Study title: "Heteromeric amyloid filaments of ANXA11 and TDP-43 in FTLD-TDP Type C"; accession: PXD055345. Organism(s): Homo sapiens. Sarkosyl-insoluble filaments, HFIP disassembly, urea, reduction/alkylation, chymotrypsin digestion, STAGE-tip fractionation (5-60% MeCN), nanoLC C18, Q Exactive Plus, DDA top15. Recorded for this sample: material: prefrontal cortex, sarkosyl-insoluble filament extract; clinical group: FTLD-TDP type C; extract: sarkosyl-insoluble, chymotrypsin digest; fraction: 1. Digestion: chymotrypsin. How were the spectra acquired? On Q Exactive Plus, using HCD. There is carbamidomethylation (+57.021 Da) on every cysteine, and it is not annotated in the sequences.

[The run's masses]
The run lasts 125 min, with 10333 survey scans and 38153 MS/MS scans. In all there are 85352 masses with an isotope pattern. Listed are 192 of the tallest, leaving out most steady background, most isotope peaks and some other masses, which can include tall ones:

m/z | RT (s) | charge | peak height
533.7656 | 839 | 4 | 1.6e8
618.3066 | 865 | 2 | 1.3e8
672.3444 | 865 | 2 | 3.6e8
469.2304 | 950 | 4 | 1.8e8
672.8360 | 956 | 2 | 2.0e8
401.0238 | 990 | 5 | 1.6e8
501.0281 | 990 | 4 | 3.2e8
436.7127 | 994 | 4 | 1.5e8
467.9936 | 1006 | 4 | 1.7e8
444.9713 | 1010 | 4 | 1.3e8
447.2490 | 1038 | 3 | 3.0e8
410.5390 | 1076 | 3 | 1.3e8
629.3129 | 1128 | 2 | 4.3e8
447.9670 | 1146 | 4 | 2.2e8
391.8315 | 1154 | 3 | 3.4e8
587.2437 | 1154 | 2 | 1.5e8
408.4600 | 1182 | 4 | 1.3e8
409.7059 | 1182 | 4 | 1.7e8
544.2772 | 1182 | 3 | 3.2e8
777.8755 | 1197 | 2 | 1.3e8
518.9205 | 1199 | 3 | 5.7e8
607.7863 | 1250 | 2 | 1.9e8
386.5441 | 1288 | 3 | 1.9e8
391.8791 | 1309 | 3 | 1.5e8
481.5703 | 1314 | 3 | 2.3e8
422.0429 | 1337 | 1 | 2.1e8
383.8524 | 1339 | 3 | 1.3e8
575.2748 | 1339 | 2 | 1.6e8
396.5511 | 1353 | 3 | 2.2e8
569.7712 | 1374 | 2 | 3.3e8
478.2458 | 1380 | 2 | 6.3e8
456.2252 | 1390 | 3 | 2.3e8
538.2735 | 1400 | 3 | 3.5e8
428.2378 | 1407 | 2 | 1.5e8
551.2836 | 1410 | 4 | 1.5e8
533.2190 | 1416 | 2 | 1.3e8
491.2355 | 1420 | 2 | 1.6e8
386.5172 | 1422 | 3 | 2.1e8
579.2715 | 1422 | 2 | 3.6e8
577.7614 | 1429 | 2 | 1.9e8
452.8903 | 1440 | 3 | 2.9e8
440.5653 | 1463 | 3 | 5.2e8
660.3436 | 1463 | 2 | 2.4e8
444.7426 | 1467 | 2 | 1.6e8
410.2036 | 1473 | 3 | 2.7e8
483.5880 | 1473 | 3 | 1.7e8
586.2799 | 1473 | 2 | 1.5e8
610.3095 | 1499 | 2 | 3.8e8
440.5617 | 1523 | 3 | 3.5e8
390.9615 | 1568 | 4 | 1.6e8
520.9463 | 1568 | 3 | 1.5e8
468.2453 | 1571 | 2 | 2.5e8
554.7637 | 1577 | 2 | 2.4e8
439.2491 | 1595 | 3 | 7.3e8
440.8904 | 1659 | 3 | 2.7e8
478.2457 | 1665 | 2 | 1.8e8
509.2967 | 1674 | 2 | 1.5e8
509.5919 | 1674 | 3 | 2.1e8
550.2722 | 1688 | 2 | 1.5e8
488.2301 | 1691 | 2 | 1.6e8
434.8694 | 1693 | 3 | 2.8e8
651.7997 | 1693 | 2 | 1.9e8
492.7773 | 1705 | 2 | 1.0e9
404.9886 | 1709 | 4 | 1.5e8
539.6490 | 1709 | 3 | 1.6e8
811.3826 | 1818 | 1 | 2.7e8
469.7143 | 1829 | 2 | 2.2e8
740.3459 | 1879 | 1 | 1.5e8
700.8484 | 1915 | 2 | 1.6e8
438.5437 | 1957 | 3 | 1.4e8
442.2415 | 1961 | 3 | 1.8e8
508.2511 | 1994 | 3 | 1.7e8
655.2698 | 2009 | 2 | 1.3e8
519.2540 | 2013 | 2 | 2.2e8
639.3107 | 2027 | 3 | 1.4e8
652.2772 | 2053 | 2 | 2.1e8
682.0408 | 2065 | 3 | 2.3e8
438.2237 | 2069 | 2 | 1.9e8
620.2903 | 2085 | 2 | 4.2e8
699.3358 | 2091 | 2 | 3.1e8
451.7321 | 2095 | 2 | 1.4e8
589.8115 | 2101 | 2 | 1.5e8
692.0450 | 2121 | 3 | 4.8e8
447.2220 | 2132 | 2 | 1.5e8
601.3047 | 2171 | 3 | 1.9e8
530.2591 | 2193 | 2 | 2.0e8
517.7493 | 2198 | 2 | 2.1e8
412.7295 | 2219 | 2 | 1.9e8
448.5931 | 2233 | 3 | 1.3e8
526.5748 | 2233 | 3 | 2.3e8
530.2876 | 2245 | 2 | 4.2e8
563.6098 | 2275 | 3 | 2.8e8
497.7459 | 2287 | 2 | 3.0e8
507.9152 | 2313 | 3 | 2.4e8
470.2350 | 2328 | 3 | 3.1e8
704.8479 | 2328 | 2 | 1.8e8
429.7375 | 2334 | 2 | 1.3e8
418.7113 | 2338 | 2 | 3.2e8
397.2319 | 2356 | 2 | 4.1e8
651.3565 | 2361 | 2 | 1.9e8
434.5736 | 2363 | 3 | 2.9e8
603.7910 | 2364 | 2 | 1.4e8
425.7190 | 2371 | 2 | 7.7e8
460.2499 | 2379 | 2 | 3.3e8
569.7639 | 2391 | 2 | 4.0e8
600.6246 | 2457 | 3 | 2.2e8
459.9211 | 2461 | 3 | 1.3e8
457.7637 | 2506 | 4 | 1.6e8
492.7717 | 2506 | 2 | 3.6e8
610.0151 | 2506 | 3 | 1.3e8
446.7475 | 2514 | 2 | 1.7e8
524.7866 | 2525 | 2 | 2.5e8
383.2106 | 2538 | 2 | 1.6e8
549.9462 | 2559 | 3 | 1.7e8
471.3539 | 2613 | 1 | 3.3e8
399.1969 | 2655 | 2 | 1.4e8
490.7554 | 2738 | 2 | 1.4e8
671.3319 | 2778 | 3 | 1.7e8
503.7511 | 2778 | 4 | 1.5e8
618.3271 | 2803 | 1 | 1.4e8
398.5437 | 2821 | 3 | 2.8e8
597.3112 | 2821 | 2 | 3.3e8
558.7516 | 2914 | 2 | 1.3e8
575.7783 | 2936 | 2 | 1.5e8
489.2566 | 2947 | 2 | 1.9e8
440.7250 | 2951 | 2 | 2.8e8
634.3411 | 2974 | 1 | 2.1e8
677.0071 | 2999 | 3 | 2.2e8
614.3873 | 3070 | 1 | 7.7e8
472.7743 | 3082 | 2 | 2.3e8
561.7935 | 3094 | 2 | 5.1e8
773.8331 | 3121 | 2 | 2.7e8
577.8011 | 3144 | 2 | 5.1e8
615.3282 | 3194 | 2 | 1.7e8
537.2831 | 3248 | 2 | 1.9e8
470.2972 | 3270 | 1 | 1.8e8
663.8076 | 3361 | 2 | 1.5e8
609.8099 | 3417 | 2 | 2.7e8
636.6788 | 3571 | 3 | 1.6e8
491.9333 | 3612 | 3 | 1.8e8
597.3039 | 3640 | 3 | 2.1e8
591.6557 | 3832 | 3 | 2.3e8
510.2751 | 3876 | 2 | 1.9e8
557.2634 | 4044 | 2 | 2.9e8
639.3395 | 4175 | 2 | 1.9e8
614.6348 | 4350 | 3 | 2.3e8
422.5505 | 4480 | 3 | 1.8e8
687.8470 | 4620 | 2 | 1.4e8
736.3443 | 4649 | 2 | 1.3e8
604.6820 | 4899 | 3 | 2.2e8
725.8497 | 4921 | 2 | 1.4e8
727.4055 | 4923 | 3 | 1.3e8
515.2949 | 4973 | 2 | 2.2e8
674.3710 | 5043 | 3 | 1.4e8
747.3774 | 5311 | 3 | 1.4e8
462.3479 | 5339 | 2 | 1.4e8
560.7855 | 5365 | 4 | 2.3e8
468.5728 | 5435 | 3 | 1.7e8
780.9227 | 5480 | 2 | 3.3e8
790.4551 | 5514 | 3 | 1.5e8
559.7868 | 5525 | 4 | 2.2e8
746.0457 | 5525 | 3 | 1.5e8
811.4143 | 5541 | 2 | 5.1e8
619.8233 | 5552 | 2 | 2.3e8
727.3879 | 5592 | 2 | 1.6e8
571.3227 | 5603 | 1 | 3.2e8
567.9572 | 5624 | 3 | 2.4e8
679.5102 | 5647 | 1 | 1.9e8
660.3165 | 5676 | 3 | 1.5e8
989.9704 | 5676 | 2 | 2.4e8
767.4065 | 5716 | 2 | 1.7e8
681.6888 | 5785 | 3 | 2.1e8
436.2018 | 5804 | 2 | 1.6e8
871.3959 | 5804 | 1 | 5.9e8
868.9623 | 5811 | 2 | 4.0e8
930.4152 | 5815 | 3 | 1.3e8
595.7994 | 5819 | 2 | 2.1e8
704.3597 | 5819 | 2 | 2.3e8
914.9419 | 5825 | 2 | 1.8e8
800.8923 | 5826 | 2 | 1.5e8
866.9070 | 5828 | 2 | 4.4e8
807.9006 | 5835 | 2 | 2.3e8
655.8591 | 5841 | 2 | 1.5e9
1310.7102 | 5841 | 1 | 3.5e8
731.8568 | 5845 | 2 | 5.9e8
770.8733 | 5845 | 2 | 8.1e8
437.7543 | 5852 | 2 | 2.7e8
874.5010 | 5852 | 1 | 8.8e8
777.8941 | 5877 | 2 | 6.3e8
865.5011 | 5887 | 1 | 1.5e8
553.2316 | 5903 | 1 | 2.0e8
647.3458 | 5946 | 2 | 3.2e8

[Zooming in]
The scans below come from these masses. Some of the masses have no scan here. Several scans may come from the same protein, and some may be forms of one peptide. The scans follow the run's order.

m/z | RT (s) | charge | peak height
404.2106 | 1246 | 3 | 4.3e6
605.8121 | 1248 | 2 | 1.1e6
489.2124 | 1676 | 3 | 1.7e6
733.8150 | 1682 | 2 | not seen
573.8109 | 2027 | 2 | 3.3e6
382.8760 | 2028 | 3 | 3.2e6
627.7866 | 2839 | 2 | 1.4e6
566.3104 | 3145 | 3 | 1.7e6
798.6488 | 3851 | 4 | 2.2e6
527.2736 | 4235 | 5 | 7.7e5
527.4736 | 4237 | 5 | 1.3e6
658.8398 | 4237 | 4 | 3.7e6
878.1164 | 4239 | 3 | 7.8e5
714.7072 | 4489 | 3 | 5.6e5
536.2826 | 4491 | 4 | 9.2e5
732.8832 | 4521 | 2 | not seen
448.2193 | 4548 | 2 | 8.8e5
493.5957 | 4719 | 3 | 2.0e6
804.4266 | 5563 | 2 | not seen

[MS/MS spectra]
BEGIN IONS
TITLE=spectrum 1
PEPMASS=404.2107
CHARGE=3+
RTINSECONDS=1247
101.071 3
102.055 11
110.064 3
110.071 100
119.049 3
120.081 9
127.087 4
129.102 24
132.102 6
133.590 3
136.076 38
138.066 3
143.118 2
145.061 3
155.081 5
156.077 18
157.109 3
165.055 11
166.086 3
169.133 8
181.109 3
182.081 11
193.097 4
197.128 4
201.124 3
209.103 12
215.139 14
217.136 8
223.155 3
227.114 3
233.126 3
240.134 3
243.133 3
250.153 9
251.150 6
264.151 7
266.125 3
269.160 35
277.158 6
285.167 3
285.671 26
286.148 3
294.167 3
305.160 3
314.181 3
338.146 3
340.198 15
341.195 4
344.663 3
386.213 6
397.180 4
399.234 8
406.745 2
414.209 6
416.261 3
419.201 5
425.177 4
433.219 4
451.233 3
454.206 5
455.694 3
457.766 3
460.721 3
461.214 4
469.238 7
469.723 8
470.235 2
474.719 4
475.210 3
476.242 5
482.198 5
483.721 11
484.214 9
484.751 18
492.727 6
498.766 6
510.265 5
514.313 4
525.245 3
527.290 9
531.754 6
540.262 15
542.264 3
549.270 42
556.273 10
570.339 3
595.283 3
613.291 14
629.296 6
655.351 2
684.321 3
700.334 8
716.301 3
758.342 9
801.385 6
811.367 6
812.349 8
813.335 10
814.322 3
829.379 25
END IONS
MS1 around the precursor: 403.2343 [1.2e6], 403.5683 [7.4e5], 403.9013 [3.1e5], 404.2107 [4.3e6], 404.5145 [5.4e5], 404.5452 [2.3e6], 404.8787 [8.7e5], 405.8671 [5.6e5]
Assignments: 132.10 is y1 +L, 269.16 is y2 +H, 340.20 is y3 +A, 469.24 is y4 +E, 556.27 is y5 +S, 613.29 is y6 +G, 684.32 is y7 +A, 484.75 is y9^2 +RQ, 549.27 is y10^2 +E, 243.13 is b2 +LE, 399.23 is b3 +R, 527.29 is b4 +Q, 264.15 is b4^2, 655.35 is b6 +AG, 540.26 is b10^2, 251.15 is y2-18, 451.23 is y4-18, 595.28 is y6-18, 476.24 is y9-17^2, 510.27 is b4-17, 531.75 is b10-17^2, 215.14 is a2, 145.06 is internal GS, 181.11 is internal AH-28, 209.10 is internal AH, 285.17 is internal RQ, 286.15 is internal ER, 338.15 is internal EAH, 414.21 is internal ERQ, 425.18 is internal SEAH, 101.07 is imm(Q), 102.06 is imm(E), 110.07 is imm(H)
Rank 1: LERQAGSEAHL [near certain, 99%]

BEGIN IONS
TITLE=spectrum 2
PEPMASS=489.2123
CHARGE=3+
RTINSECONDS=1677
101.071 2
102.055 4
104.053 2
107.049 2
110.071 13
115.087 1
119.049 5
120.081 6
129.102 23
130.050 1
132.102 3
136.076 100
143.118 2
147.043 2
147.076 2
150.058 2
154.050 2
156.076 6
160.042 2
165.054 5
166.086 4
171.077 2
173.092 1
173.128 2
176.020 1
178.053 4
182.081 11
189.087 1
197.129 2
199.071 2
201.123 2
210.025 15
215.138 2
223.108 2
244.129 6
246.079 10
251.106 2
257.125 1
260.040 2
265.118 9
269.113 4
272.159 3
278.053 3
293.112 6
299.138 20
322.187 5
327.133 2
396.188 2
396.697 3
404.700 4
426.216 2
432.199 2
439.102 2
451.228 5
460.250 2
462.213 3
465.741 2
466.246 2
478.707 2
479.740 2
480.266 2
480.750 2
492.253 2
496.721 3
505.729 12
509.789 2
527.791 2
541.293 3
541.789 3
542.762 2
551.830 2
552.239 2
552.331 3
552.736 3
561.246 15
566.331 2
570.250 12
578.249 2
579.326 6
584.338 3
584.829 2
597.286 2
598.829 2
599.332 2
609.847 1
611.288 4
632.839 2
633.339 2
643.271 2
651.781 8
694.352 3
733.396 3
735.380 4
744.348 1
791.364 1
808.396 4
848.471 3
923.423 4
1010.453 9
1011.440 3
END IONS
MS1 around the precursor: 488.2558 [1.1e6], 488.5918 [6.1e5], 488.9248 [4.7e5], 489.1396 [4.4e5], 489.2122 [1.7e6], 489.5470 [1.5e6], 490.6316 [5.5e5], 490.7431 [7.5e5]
Assignments: 166.09 is y1 +F, 322.19 is y2 +R, 451.23 is y3 +E, 579.33 is y4 +K, 694.35 is y5 +D, 808.40 is y6 +N, 404.70 is y6^2, 923.42 is y7 +D, 462.21 is y7^2, 1010.45 is y8 +S, 505.73 is y8^2, 570.25 is y9^2 +E, 651.78 is y10^2 +Y, 327.13 is b2 +YY, 791.36 is y6-17, 396.19 is y6-17^2, 496.72 is y8-18^2, 561.25 is y9-18^2, 643.27 is y10-17^2, 299.14 is a2, 244.13 is internal DK, 265.12 is internal YE-28, 293.11 is internal YE, 102.06 is imm(E), 120.08 is imm(F), 136.08 is imm(Y)
Rank 1: YYESDNDKERF [near certain, 99%]

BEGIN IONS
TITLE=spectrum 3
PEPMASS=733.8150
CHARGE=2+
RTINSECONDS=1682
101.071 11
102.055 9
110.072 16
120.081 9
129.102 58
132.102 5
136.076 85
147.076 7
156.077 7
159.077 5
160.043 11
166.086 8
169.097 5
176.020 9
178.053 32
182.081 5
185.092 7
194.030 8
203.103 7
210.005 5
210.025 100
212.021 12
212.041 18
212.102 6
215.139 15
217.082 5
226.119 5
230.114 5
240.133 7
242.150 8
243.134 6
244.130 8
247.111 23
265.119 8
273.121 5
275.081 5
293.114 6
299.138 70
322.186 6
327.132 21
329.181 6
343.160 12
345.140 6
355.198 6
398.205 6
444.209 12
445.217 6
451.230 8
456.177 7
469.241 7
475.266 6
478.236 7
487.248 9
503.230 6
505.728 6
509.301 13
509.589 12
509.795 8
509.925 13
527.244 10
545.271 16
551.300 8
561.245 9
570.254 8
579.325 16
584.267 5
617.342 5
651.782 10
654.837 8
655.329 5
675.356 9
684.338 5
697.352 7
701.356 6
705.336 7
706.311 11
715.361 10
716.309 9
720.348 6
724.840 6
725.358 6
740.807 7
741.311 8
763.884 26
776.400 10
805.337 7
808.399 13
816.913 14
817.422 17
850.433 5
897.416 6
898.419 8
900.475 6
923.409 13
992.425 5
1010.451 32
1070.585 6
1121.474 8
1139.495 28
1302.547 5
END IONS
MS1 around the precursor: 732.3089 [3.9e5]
Assignments: 166.09 is y1 +F, 322.19 is y2 +R, 451.23 is y3 +E, 579.33 is y4 +K, 808.40 is y6 +ND, 923.41 is y7 +D, 1010.45 is y8 +S, 505.73 is y8^2, 1139.50 is y9 +E, 570.25 is y9^2, 1302.55 is y10 +Y, 651.78 is y10^2, 327.13 is b2 +YY, 456.18 is b3 +E, 1121.47 is y9-18, 561.25 is y9-18^2, 299.14 is a2, 102.06 is imm(E), 120.08 is imm(F), 136.08 is imm(Y)
Rank 1: YYESDNDKERF picked at isotope +1 [near certain, 99%]

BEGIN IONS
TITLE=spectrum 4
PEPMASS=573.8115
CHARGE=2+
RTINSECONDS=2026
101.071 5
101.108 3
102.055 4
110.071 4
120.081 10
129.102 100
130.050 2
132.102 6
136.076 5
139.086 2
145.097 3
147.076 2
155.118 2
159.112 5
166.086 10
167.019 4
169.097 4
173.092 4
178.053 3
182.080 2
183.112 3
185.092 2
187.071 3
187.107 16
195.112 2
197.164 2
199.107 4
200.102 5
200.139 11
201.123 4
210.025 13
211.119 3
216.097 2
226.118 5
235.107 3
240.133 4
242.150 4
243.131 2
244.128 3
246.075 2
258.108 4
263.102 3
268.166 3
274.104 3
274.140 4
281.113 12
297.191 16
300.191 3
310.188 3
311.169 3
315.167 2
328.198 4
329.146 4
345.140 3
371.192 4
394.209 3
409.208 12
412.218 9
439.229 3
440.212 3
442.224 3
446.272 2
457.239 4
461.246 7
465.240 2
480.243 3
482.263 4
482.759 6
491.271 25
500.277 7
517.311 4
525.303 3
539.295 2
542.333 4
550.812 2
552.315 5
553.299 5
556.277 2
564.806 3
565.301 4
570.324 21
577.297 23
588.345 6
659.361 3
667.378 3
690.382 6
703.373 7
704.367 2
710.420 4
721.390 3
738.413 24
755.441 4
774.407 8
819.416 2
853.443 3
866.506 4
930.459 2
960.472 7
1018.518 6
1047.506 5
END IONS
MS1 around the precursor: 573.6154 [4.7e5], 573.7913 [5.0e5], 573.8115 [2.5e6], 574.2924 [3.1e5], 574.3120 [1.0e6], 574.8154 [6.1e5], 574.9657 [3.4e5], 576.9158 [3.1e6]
Assignments: 166.09 is y1 +F, 281.11 is y2 +D, 409.21 is y3 +K, 480.24 is y4 +A, 577.30 is y5 +P, 690.38 is y6 +L, 819.42 is y7 +E, 1018.52 is y9 +AQ, 200.14 is b2 +KA, 328.20 is b3 +Q, 457.24 is b4 +E, 570.32 is b5 +L, 667.38 is b6 +P, 738.41 is b7 +A, 866.51 is b8 +K, 491.27 is b9^2 +D, 263.10 is y2-18, 930.46 is y8-17, 465.24 is y8-18^2, 183.11 is b2-17, 310.19 is b3-18, 311.17 is b3-17, 439.23 is b4-18, 440.21 is b4-17, 552.32 is b5-18, 553.30 is b5-17, 721.39 is b7-17, 482.26 is b9-18^2, 482.76 is b9-17^2, 101.11 is a1, 710.42 is a7, 564.81 is p-18^2, 565.30 is p-17^2, 297.19 is internal PAK, 315.17 is internal AKD, 329.15 is internal AQE, 371.19 is internal QEL, 412.22 is internal PAKD, 101.07 is imm(Q), 102.06 is imm(E), 120.08 is imm(F)
Rank 1: KAQELPAKDF [near certain, 99%]

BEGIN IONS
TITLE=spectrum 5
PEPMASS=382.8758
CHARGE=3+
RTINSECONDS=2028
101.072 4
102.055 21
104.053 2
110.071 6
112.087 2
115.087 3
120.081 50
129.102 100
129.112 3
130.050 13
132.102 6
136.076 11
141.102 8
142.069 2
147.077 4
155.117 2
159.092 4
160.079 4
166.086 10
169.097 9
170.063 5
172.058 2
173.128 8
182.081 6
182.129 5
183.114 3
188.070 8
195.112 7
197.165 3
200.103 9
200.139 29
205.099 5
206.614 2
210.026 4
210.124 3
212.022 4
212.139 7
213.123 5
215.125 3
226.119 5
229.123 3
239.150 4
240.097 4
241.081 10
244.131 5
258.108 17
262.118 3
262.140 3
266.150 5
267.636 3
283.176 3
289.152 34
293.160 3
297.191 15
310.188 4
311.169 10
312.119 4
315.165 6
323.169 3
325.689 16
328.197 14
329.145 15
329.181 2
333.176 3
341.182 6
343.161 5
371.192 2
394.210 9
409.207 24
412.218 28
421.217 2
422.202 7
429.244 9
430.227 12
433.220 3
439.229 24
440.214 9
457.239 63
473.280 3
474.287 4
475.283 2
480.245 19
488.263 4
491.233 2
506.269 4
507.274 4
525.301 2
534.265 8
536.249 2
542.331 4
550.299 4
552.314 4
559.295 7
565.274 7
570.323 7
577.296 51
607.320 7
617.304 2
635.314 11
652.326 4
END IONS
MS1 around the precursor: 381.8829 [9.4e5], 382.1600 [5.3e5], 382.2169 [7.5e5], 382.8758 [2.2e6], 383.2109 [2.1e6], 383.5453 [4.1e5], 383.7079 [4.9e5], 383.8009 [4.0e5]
The same neutral mass as scan 4, at another charge and at about the same time. The peaks in common include scan 4's b2, b3, b4, b5, y1, y3, y4 and y5.
Assignments: 166.09 is y1 +F, 409.21 is y3 +KD, 480.25 is y4 +A, 577.30 is y5 +P, 289.15 is y5^2, 200.14 is b2 +KA, 328.20 is b3 +Q, 457.24 is b4 +E, 229.12 is b4^2, 570.32 is b5 +L, 182.13 is b2-18, 183.11 is b2-17, 310.19 is b3-18, 311.17 is b3-17, 439.23 is b4-18, 440.21 is b4-17, 552.31 is b5-18, 429.24 is a4, 542.33 is a5, 297.19 is internal PAK, 315.17 is internal AKD, 329.15 is internal AQE, 371.19 is internal QEL, 412.22 is internal PAKD, 101.07 is imm(Q), 102.06 is imm(E), 120.08 is imm(F)
Rank 1: KAQELPAKDF [near certain, 99%]

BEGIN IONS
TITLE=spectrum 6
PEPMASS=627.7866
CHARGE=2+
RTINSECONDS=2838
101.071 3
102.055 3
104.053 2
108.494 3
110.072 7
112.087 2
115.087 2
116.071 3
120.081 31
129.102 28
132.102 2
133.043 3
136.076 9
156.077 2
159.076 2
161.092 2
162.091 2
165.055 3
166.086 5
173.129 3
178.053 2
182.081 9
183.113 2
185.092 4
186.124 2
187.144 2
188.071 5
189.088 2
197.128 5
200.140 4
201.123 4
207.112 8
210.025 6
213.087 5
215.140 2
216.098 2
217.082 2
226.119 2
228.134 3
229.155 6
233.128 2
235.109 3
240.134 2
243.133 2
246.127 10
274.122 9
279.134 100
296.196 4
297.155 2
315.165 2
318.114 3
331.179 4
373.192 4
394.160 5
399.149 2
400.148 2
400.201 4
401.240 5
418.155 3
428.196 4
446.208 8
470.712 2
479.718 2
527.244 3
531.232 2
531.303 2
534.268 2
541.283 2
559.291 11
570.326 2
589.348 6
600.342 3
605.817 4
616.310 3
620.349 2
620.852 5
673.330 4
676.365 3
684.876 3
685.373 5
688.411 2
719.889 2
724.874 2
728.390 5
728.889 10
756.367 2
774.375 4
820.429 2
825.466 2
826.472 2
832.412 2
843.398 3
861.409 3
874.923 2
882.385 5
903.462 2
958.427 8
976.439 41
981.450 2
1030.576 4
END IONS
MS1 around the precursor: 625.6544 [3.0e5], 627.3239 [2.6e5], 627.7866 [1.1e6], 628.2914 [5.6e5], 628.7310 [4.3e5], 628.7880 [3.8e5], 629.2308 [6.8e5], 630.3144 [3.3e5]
Assignments: 182.08 is y1 +Y, 279.13 is y2 +P, 394.16 is y3 +D, 200.14 is b2 +KA, 331.18 is b3 +M, 446.21 is b4 +D, 559.29 is b5 +I, 616.31 is b6 +G, 673.33 is b7 +G, 774.38 is b8 +T, 861.41 is b9 +S, 976.44 is b10 +D, 183.11 is b2-17, 428.20 is b4-18, 541.28 is b5-18, 756.37 is b8-18, 843.40 is b9-18, 958.43 is b10-18, 479.72 is b10-18^2, 159.08 is internal GT, 161.09 is internal TS-28, 185.09 is internal DP-28, 189.09 is internal TS, 213.09 is internal DP, 216.10 is internal GGT, 228.13 is internal IGG, 318.11 is internal AMD, 104.05 is imm(M), 136.08 is imm(Y)
Rank 1: KAMDIGGTSDPY [near certain, 99%]

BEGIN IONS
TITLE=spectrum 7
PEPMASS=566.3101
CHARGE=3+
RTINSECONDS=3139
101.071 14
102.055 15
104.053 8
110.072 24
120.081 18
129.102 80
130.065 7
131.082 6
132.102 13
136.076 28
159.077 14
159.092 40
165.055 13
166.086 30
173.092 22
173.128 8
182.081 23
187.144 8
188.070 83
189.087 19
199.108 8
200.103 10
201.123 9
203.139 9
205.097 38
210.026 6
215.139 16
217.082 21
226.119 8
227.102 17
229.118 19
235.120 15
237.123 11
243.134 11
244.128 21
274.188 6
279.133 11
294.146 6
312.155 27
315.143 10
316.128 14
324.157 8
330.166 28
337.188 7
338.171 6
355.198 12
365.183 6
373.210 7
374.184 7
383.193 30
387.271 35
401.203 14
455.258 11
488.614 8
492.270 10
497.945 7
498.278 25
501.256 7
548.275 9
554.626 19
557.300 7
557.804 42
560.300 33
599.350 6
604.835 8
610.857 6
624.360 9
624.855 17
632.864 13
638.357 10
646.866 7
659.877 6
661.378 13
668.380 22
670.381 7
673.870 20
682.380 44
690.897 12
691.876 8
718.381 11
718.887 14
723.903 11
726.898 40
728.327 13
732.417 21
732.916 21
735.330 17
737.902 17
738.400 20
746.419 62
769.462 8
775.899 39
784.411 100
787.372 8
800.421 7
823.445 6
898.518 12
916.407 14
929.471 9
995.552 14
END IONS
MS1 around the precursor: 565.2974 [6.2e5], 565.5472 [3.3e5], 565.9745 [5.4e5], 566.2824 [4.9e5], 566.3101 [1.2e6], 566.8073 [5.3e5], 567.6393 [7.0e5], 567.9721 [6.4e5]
Assignments: 205.10 is y1 +W, 604.84 is y10^2, 661.38 is y11^2 +I, 726.90 is y12^2 +M, 784.41 is y13^2 +D, 244.13 is b2 +KD, 646.87 is b11^2, 682.38 is b12^2 +A, 746.42 is b13^2 +Q, 315.14 is y2-18, 316.13 is y2-17, 718.38 is y12-17^2, 775.90 is y13-17^2, 226.12 is b2-18, 227.10 is b2-17, 638.36 is b11-17^2, 673.87 is b12-17^2, 737.90 is b13-17^2, 560.30 is p-17^3, 101.07 is imm(Q), 104.05 is imm(M), 159.09 is imm(W), 718.89 is y12-17^2+i, 738.40 is b13-17^2+i
Rank 1: KDMIARPRQPVAQW picked at isotope +1 [near certain, 99%]

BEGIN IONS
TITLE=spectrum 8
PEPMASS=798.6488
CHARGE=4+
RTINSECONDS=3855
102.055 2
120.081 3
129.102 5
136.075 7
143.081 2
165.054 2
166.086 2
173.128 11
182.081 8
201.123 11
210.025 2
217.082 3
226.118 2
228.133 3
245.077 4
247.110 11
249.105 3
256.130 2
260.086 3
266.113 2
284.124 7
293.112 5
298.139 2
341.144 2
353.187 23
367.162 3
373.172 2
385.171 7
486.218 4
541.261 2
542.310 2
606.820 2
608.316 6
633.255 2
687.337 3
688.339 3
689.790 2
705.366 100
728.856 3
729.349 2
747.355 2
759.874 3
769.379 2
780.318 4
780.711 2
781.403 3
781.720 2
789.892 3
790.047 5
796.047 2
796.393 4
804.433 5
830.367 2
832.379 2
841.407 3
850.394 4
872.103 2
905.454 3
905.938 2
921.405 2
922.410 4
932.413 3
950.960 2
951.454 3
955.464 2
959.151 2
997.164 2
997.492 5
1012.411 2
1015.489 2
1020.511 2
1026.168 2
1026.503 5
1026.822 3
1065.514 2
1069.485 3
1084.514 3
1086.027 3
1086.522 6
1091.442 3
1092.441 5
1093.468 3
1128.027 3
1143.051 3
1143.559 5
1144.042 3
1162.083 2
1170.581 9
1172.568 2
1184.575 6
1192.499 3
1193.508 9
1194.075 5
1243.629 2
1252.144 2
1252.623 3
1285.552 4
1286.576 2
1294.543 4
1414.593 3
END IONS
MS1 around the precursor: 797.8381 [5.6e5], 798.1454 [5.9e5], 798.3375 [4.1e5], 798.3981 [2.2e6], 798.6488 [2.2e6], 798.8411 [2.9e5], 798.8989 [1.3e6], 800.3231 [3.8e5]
Assignments: 182.08 is y1 +Y, 608.32 is y5, 705.37 is y6 +P, 353.19 is y6^2, 804.43 is y7 +V, 950.96 is y17^2, 1065.51 is y19^2 +TK, 1170.58 is y21^2 +PI, 1252.14 is y22^2 +Y, 997.16 is y27^3, 1026.17 is y28^3 +S, 201.12 is b2 +LS, 373.17 is b4 +DG, 687.34 is b7 +SVQ, 850.39 is b8 +Y, 1086.03 is b20^2, 1143.05 is b21^2 +N, 796.05 is b22^3 +T, 688.34 is y6-17, 1243.63 is y12-18, 1162.08 is y21-17^2, 298.14 is b3-18, 541.26 is b6-18, 832.38 is b8-18, 1143.56 is b11-18, 1184.58 is b22-18^2, 173.13 is a2, 228.13 is internal VQ, 260.09 is internal SDG, 102.06 is imm(E), 136.08 is imm(Y), 951.45 is y17^2+i, 997.49 is y27^3+i, 1026.50 is y28^3+i, 1086.52 is b20^2+i
Rank 1: LSDGSVQYPITKPREPCGGQNTVPGVRNY picked at isotope +2 [likely, 80%]; LSDGSVQYPITKPREPCGGQN[Deamidated]TVPGVRNY picked at isotope +1 [long shot, 20%]
Either deamidation, or the instrument picked a heavier isotope.

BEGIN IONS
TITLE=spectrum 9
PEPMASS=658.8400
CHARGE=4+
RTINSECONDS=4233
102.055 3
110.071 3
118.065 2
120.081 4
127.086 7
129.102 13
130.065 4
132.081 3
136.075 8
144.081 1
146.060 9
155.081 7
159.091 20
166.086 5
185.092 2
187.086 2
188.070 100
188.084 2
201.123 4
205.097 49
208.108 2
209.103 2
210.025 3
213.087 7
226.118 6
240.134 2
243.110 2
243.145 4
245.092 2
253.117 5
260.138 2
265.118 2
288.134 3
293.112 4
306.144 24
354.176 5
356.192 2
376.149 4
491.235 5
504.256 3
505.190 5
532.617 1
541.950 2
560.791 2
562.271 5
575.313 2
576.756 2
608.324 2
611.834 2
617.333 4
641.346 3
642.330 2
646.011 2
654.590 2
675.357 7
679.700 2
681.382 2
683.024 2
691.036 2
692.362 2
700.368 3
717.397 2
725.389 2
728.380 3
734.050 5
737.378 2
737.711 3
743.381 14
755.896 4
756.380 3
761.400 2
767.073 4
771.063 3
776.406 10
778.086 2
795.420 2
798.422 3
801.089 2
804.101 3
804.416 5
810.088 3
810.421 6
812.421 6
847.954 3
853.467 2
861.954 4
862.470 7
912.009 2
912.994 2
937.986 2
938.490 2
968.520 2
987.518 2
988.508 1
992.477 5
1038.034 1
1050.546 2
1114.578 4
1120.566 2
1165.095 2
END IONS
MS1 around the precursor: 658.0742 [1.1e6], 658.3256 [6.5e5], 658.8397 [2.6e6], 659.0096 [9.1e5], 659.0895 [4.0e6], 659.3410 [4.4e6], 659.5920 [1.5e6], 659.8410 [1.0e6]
Assignments: 205.10 is y1 +W, 306.14 is y2 +T, 691.04 is y17^3, 155.08 is b2 +GP, 226.12 is b3 +A, 354.18 is b4 +Q, 491.24 is b5 +H, 562.27 is b6 +A, 675.36 is b7 +I, 992.48 is b10 +STE, 1120.57 is b11 +K, 560.79 is b11^2, 617.33 is b12^2 +I, 681.38 is b13^2 +K, 862.47 is b16^2 +AKY, 575.31 is b16^3, 968.52 is b18^2 +PD, 646.01 is b18^3, 700.37 is b19^3 +Y, 1114.58 is b20^2 +E, 743.38 is b20^3, 776.41 is b21^3 +V, 810.09 is b22^3 +T, 187.09 is y1-18, 288.13 is y2-18, 812.42 is y13-17^2, 208.11 is b3-18, 608.32 is b12-18^2, 853.47 is b16-18^2, 127.09 is a2, 654.59 is p-17^4, 185.09 is internal PD-28, 201.12 is internal IS, 209.10 is internal HA, 213.09 is internal PD, 265.12 is internal YE-28, 293.11 is internal YE, 376.15 is internal YPD, 505.19 is internal PDYE, 102.06 is imm(E), 110.07 is imm(H), 136.08 is imm(Y), 159.09 is imm(W), 810.42 is b22^3+i
Rank 1: GPAQHAISTEKIKAKYPDYEVTW [near certain, 99%]

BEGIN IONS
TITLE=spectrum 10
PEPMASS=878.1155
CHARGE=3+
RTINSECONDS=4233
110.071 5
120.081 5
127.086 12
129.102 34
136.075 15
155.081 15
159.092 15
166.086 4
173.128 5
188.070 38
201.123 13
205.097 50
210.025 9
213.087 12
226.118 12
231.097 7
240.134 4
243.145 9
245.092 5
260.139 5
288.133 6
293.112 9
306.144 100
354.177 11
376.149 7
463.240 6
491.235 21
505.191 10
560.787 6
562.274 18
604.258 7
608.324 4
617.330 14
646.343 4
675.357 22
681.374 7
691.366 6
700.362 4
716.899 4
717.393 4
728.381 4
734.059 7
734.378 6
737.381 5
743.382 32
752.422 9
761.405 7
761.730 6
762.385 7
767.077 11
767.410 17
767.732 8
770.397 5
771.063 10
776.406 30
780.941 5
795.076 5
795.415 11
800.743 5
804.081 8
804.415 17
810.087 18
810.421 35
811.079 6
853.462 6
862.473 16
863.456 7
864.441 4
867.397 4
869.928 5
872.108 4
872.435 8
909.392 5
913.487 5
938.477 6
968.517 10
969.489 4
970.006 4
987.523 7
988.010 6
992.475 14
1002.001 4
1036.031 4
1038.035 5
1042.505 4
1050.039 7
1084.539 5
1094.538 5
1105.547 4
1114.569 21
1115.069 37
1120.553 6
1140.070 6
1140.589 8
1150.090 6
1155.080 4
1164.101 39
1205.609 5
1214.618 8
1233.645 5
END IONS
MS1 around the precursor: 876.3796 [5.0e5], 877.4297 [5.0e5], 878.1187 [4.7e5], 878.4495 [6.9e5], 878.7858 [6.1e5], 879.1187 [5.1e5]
Same neutral mass as scan 9, at another charge and at about the same time. Shared peaks include scan 9's b11^2, b12^2, b13^2, b16^2, b18^2, b20^2, y1 and y2.
Assignments: 205.10 is y1 +W, 306.14 is y2 +T, 909.39 is y7, 1036.03 is y17^2, 1140.07 is y19^2 +HA, 155.08 is b2 +GP, 226.12 is b3 +A, 354.18 is b4 +Q, 491.24 is b5 +H, 562.27 is b6 +A, 675.36 is b7 +I, 762.39 is b8 +S, 992.48 is b10 +TE, 1120.55 is b11 +K, 560.79 is b11^2, 1233.65 is b12 +I, 617.33 is b12^2, 681.37 is b13^2 +K, 716.90 is b14^2 +A, 780.94 is b15^2 +K, 862.47 is b16^2 +Y, 968.52 is b18^2 +PD, 1050.04 is b19^2 +Y, 1114.57 is b20^2 +E, 1164.10 is b21^2 +V, 1214.62 is b22^2 +T, 288.13 is y2-18, 608.32 is b12-18^2, 853.46 is b16-18^2, 1105.55 is b20-18^2, 1155.08 is b21-18^2, 1205.61 is b22-18^2, 127.09 is a2, 463.24 is a5, 872.11 is p-18^3, 872.44 is p-17^3, 173.13 is internal IS-28, 201.12 is internal IS, 213.09 is internal PD, 231.10 is internal TE, 293.11 is internal YE, 376.15 is internal YPD, 505.19 is internal PDYE, 604.26 is internal PDYEV, 110.07 is imm(H), 136.08 is imm(Y), 159.09 is imm(W), 1115.07 is b20^2+i
Rank 1: GPAQHAISTEKIKAKYPDYEVTW [near certain, 99%]

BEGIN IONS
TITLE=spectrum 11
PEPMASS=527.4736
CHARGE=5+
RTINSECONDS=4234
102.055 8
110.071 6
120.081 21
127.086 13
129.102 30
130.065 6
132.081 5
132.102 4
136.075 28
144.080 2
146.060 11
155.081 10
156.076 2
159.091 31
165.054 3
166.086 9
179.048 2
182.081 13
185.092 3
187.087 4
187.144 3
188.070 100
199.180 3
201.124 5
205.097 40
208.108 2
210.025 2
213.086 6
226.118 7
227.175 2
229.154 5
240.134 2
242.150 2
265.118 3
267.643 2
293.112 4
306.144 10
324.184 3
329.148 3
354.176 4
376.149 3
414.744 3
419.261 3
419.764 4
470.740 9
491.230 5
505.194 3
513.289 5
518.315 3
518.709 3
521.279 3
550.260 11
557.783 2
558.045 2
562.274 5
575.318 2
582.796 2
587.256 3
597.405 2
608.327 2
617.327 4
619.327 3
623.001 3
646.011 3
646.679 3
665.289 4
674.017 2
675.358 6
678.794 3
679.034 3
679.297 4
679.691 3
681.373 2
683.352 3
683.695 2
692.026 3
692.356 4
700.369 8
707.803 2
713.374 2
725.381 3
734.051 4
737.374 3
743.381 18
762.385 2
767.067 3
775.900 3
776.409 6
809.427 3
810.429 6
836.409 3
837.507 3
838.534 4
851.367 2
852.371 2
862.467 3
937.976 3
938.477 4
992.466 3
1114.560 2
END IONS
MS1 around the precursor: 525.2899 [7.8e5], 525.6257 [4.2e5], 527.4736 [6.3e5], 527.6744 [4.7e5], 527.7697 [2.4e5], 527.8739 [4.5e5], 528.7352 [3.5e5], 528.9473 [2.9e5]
Assignments: 205.10 is y1 +W, 306.14 is y2 +T, 155.08 is b2 +GP, 226.12 is b3 +A, 354.18 is b4 +Q, 491.23 is b5 +H, 562.27 is b6 +A, 675.36 is b7 +I, 762.39 is b8 +S, 992.47 is b10 +TE, 617.33 is b12^2 +KI, 681.37 is b13^2 +K, 862.47 is b16^2 +AKY, 575.32 is b16^3, 646.01 is b18^3 +PD, 700.37 is b19^3 +Y, 1114.56 is b20^2 +E, 743.38 is b20^3, 776.41 is b21^3 +V, 187.09 is y1-18, 679.30 is y5-18, 208.11 is b3-18, 608.33 is b12-18^2, 127.09 is a2, 376.15 is internal YPD, 505.19 is internal PDYE, 102.06 is imm(E), 110.07 is imm(H), 136.08 is imm(Y), 159.09 is imm(W)
Rank 1: GPAQHAISTEKIKAKYPDYEVTW picked at isotope +1 [near certain, 99%]

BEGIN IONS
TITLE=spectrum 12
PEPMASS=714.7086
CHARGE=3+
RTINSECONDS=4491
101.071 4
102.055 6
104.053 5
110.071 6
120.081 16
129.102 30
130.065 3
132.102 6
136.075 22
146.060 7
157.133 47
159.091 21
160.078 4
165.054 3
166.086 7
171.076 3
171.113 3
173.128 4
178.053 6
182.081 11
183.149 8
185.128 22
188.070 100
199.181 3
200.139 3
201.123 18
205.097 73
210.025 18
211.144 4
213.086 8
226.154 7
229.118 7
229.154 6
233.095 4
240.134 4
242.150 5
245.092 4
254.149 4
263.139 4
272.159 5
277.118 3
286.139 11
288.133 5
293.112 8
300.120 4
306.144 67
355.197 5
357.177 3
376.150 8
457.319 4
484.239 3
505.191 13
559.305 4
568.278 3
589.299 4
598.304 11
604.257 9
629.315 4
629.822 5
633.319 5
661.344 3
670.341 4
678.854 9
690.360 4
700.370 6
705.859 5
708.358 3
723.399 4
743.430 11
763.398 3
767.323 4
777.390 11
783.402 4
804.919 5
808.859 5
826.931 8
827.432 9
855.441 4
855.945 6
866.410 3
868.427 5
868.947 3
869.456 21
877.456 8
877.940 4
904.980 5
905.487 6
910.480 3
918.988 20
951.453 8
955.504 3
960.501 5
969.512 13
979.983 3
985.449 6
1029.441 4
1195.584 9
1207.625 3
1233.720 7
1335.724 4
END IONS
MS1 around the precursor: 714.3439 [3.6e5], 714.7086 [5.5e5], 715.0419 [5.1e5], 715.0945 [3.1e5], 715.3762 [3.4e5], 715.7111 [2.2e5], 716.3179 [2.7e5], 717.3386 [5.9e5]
Compared with scan 10, the neutral mass is about 490.22 Da lighter. Shared peaks include that scan's y1 and y2. Shifted by that mass, divided by the ion's charge: scan 10's b8 to 272.16 (b3 here), b12 to 743.43 (b7 here), b18^2 to 723.40 (b13^2 here), b20^2 to 869.46 (b15^2 here), b21^2 to 918.99 (b16^2 here).
Assignments: 205.10 is y1 +W, 306.14 is y2 +T, 185.13 is b2 +AI, 272.16 is b3 +S, 743.43 is b7, 1233.72 is b11, 723.40 is b13^2 +PD, 869.46 is b15^2 +YE, 918.99 is b16^2 +V, 969.51 is b17^2 +T, 288.13 is y2-18, 254.15 is b3-18, 355.20 is b4-18, 484.24 is b5-18, 910.48 is b16-17^2, 960.50 is b17-18^2, 157.13 is a2, 376.15 is internal YPD, 505.19 is internal PDYE, 604.26 is internal PDYEV, 102.06 is imm(E), 136.08 is imm(Y), 159.09 is imm(W)
Rank 1: AISTEKIKAKYPDYEVTW [near certain, 99%]

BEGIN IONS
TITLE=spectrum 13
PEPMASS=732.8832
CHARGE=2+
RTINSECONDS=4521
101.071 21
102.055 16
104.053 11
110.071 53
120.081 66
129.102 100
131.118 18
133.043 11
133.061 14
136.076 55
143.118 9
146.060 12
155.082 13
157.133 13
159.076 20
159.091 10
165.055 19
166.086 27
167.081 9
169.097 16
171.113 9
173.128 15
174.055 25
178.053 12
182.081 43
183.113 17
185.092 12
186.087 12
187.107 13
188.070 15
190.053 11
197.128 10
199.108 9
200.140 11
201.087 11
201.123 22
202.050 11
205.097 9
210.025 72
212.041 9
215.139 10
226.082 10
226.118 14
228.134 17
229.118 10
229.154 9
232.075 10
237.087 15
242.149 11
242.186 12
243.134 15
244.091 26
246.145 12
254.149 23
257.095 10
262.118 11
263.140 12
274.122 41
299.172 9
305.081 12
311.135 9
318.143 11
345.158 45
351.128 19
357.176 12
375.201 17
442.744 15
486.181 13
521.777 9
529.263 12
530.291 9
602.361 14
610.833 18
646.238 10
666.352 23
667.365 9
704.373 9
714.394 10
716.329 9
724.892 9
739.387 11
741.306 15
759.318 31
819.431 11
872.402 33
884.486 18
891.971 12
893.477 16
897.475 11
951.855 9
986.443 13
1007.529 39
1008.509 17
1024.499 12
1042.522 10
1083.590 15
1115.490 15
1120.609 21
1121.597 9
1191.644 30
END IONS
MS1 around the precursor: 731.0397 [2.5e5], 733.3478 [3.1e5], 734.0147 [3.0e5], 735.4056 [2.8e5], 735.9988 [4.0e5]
Assignments: 182.08 is y1 +Y, 666.35 is y5, 893.48 is y7 +NI, 1007.53 is y8 +N, 1120.61 is y9 +I, 1191.64 is y10 +A, 274.12 is b2 +IC, 345.16 is b3 +A, 521.78 is b9^2, 101.07 is imm(Q), 133.04 is imm(C(cam)), 136.08 is imm(Y)
Rank 1: ICAINNISRQIY [near certain, 99%]

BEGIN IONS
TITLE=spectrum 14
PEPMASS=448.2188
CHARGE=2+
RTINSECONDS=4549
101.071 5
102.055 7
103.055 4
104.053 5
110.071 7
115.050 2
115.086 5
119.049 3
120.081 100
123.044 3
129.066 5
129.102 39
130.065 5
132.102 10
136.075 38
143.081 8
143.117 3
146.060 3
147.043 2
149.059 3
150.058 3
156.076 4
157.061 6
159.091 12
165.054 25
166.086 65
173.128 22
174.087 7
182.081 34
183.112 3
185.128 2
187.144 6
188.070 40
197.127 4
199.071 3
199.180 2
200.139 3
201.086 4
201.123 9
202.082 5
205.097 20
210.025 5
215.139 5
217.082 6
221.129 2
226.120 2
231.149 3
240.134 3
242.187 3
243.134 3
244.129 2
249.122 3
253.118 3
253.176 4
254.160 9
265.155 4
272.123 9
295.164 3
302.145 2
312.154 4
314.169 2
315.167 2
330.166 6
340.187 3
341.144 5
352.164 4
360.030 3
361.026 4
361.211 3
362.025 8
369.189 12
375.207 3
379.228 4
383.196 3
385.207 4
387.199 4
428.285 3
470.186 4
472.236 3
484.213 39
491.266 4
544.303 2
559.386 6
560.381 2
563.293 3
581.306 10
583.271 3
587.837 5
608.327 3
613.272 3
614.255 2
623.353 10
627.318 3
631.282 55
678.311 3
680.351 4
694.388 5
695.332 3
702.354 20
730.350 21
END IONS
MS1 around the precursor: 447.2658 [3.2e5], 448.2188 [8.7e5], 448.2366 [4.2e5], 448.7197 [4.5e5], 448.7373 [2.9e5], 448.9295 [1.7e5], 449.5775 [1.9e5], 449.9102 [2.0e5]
Assignments: 166.09 is y1 +F, 265.16 is y2 +V, 254.16 is b2 +RP, 369.19 is b3 +D, 484.21 is b4 +D, 631.28 is b5 +F, 730.35 is b6 +V, 352.16 is b3-17, 613.27 is b5-18, 614.26 is b5-17, 702.35 is a6, 120.08 is imm(F)
Rank 1: RPDDFVF [near certain, 99%]

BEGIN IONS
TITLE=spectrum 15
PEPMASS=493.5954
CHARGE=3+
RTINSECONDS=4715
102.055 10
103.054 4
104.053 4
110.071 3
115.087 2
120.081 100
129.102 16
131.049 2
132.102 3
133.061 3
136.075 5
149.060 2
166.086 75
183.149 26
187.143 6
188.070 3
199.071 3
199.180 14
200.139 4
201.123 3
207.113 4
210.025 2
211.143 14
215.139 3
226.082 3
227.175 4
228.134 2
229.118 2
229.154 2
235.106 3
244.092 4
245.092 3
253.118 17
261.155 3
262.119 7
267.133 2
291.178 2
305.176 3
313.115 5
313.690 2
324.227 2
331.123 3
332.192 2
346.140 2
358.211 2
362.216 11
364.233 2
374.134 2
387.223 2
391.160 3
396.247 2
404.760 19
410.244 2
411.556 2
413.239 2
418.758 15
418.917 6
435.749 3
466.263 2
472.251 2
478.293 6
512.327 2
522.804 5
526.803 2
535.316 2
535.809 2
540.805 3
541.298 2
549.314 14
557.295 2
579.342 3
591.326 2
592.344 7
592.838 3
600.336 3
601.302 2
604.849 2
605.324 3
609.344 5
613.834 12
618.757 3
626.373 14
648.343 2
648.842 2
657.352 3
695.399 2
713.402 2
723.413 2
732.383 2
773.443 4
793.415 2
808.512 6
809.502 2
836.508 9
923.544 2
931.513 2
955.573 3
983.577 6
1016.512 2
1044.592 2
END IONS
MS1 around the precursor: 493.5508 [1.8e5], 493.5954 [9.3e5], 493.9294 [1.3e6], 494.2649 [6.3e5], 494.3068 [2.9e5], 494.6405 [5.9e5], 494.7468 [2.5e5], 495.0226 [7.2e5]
Assignments: 166.09 is y1 +F, 253.12 is y2 +S, 512.33 is b4, 626.37 is b5 +N, 313.69 is b5^2, 362.22 is b6^2 +P, 836.51 is b7 +I, 418.76 is b7^2, 983.58 is b8 +F, 549.31 is b9^2 +N, 613.83 is b10^2 +E, 657.35 is b11^2 +S, 235.11 is y2-18, 609.34 is b5-17, 305.18 is b5-17^2, 410.24 is b7-17^2, 540.81 is b9-17^2, 605.32 is b10-17^2, 648.34 is b11-18^2, 648.84 is b11-17^2, 808.51 is a7, 183.15 is internal PI-28, 200.14 is internal NL-28, 211.14 is internal PI, 226.08 is internal NE-18, 228.13 is internal NL, 244.09 is internal NE, 262.12 is internal FN, 313.12 is internal NES-18, 331.12 is internal NES, 358.21 is internal PIF, 391.16 is internal FNE, 472.25 is internal NPIF, 102.06 is imm(E), 120.08 is imm(F)
Rank 1: KRNLNPIFNESF [near certain, 99%]

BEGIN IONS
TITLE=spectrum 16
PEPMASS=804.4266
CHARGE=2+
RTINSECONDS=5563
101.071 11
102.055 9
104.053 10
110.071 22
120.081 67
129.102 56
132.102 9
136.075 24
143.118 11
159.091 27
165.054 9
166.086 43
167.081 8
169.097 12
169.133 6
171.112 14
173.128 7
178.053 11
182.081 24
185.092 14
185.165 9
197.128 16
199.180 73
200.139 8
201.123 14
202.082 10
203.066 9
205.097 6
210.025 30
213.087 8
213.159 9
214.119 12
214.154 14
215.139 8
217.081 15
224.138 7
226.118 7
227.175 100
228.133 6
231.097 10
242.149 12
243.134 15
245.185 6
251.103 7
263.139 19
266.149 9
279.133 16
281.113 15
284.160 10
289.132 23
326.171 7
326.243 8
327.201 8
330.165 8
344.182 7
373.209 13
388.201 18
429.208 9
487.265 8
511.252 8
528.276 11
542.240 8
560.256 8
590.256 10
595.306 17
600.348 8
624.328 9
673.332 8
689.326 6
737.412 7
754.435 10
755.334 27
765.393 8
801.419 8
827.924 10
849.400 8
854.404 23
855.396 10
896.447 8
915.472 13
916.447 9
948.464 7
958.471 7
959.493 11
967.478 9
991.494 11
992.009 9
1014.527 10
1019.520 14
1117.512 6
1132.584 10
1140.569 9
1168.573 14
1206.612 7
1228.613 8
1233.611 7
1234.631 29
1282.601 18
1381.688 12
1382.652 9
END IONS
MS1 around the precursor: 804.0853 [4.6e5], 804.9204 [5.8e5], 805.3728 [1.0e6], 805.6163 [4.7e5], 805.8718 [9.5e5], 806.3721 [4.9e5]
Assignments: 166.09 is y1 +F, 281.11 is y2 +D, 595.31 is y5 +KVS, 755.33 is y6 +C, 854.40 is y7 +V, 967.48 is y8 +L, 1168.57 is y10 +SN, 1282.60 is y11 +N, 1381.69 is y12 +V, 227.18 is b2 +IL, 326.24 is b3 +V, 754.44 is b7, 624.33 is b6-17, 737.41 is b7-17, 199.18 is a2, 327.20 is internal LVN, 388.20 is internal VCK, 429.21 is internal NSNL, 487.27 is internal VCKV, 120.08 is imm(F)
Rank 1: ILVNSNLVCKVSDF [near certain, 99%]

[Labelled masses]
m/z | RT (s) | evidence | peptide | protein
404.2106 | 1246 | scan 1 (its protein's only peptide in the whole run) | LERQAGSEAHL | MTRF1L (rests on one peptide)
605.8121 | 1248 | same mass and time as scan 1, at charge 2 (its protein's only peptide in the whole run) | LERQAGSEAHL | MTRF1L (rests on one peptide)
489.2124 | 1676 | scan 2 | YYESDNDKERF | EPHA4
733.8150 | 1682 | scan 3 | YYESDNDKERF picked at isotope +1 | EPHA4
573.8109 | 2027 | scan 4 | KAQELPAKDF | SYT7
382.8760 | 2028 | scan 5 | KAQELPAKDF | SYT7
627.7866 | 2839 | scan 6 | KAMDIGGTSDPY | SYT7
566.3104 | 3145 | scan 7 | KDMIARPRQPVAQW picked at isotope +1 | SYT7
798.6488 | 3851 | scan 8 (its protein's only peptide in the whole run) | LSDGSVQYPITKPREPCGGQNTVPGVRNY picked at isotope +2 (uncertain) | HAPLN1 (rests on one peptide)
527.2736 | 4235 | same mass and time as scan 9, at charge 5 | GPAQHAISTEKIKAKYPDYEVTW | PHPT1
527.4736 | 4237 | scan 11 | GPAQHAISTEKIKAKYPDYEVTW picked at isotope +1 | PHPT1
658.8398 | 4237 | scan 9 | GPAQHAISTEKIKAKYPDYEVTW | PHPT1
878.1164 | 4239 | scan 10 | GPAQHAISTEKIKAKYPDYEVTW | PHPT1
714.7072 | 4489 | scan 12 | AISTEKIKAKYPDYEVTW | PHPT1
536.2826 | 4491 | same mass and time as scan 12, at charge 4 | AISTEKIKAKYPDYEVTW | PHPT1
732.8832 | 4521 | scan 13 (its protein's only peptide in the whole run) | ICAINNISRQIY | APPL2 (rests on one peptide)
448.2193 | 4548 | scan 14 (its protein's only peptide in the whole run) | RPDDFVF | LAMA5 (rests on one peptide)
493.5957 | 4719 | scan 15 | KRNLNPIFNESF | SYT7
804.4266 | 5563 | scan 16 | ILVNSNLVCKVSDF | EPHA4 (or a close relative)

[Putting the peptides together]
- Scans 2, 3 and 16: 2 peptides of Ephrin type-A receptor 4 (EPHA4, P54764). These scans cover residues 126-136 and 752-765 of its 986 residues. 1 of the peptides could also come from a close relative.
- Scans 4, 5, 6, 7 and 15: 4 peptides of Synaptotagmin-7 (SYT7, O43581). These scans cover residues 158-167, 294-305, 326-337 and 385-398 of its 403 residues.
- Scans 9, 10, 11 and 12: 2 peptides of 14 kDa phosphohistidine phosphatase (PHPT1, Q9NRX4). These scans cover residues 98-120 of its 125 residues.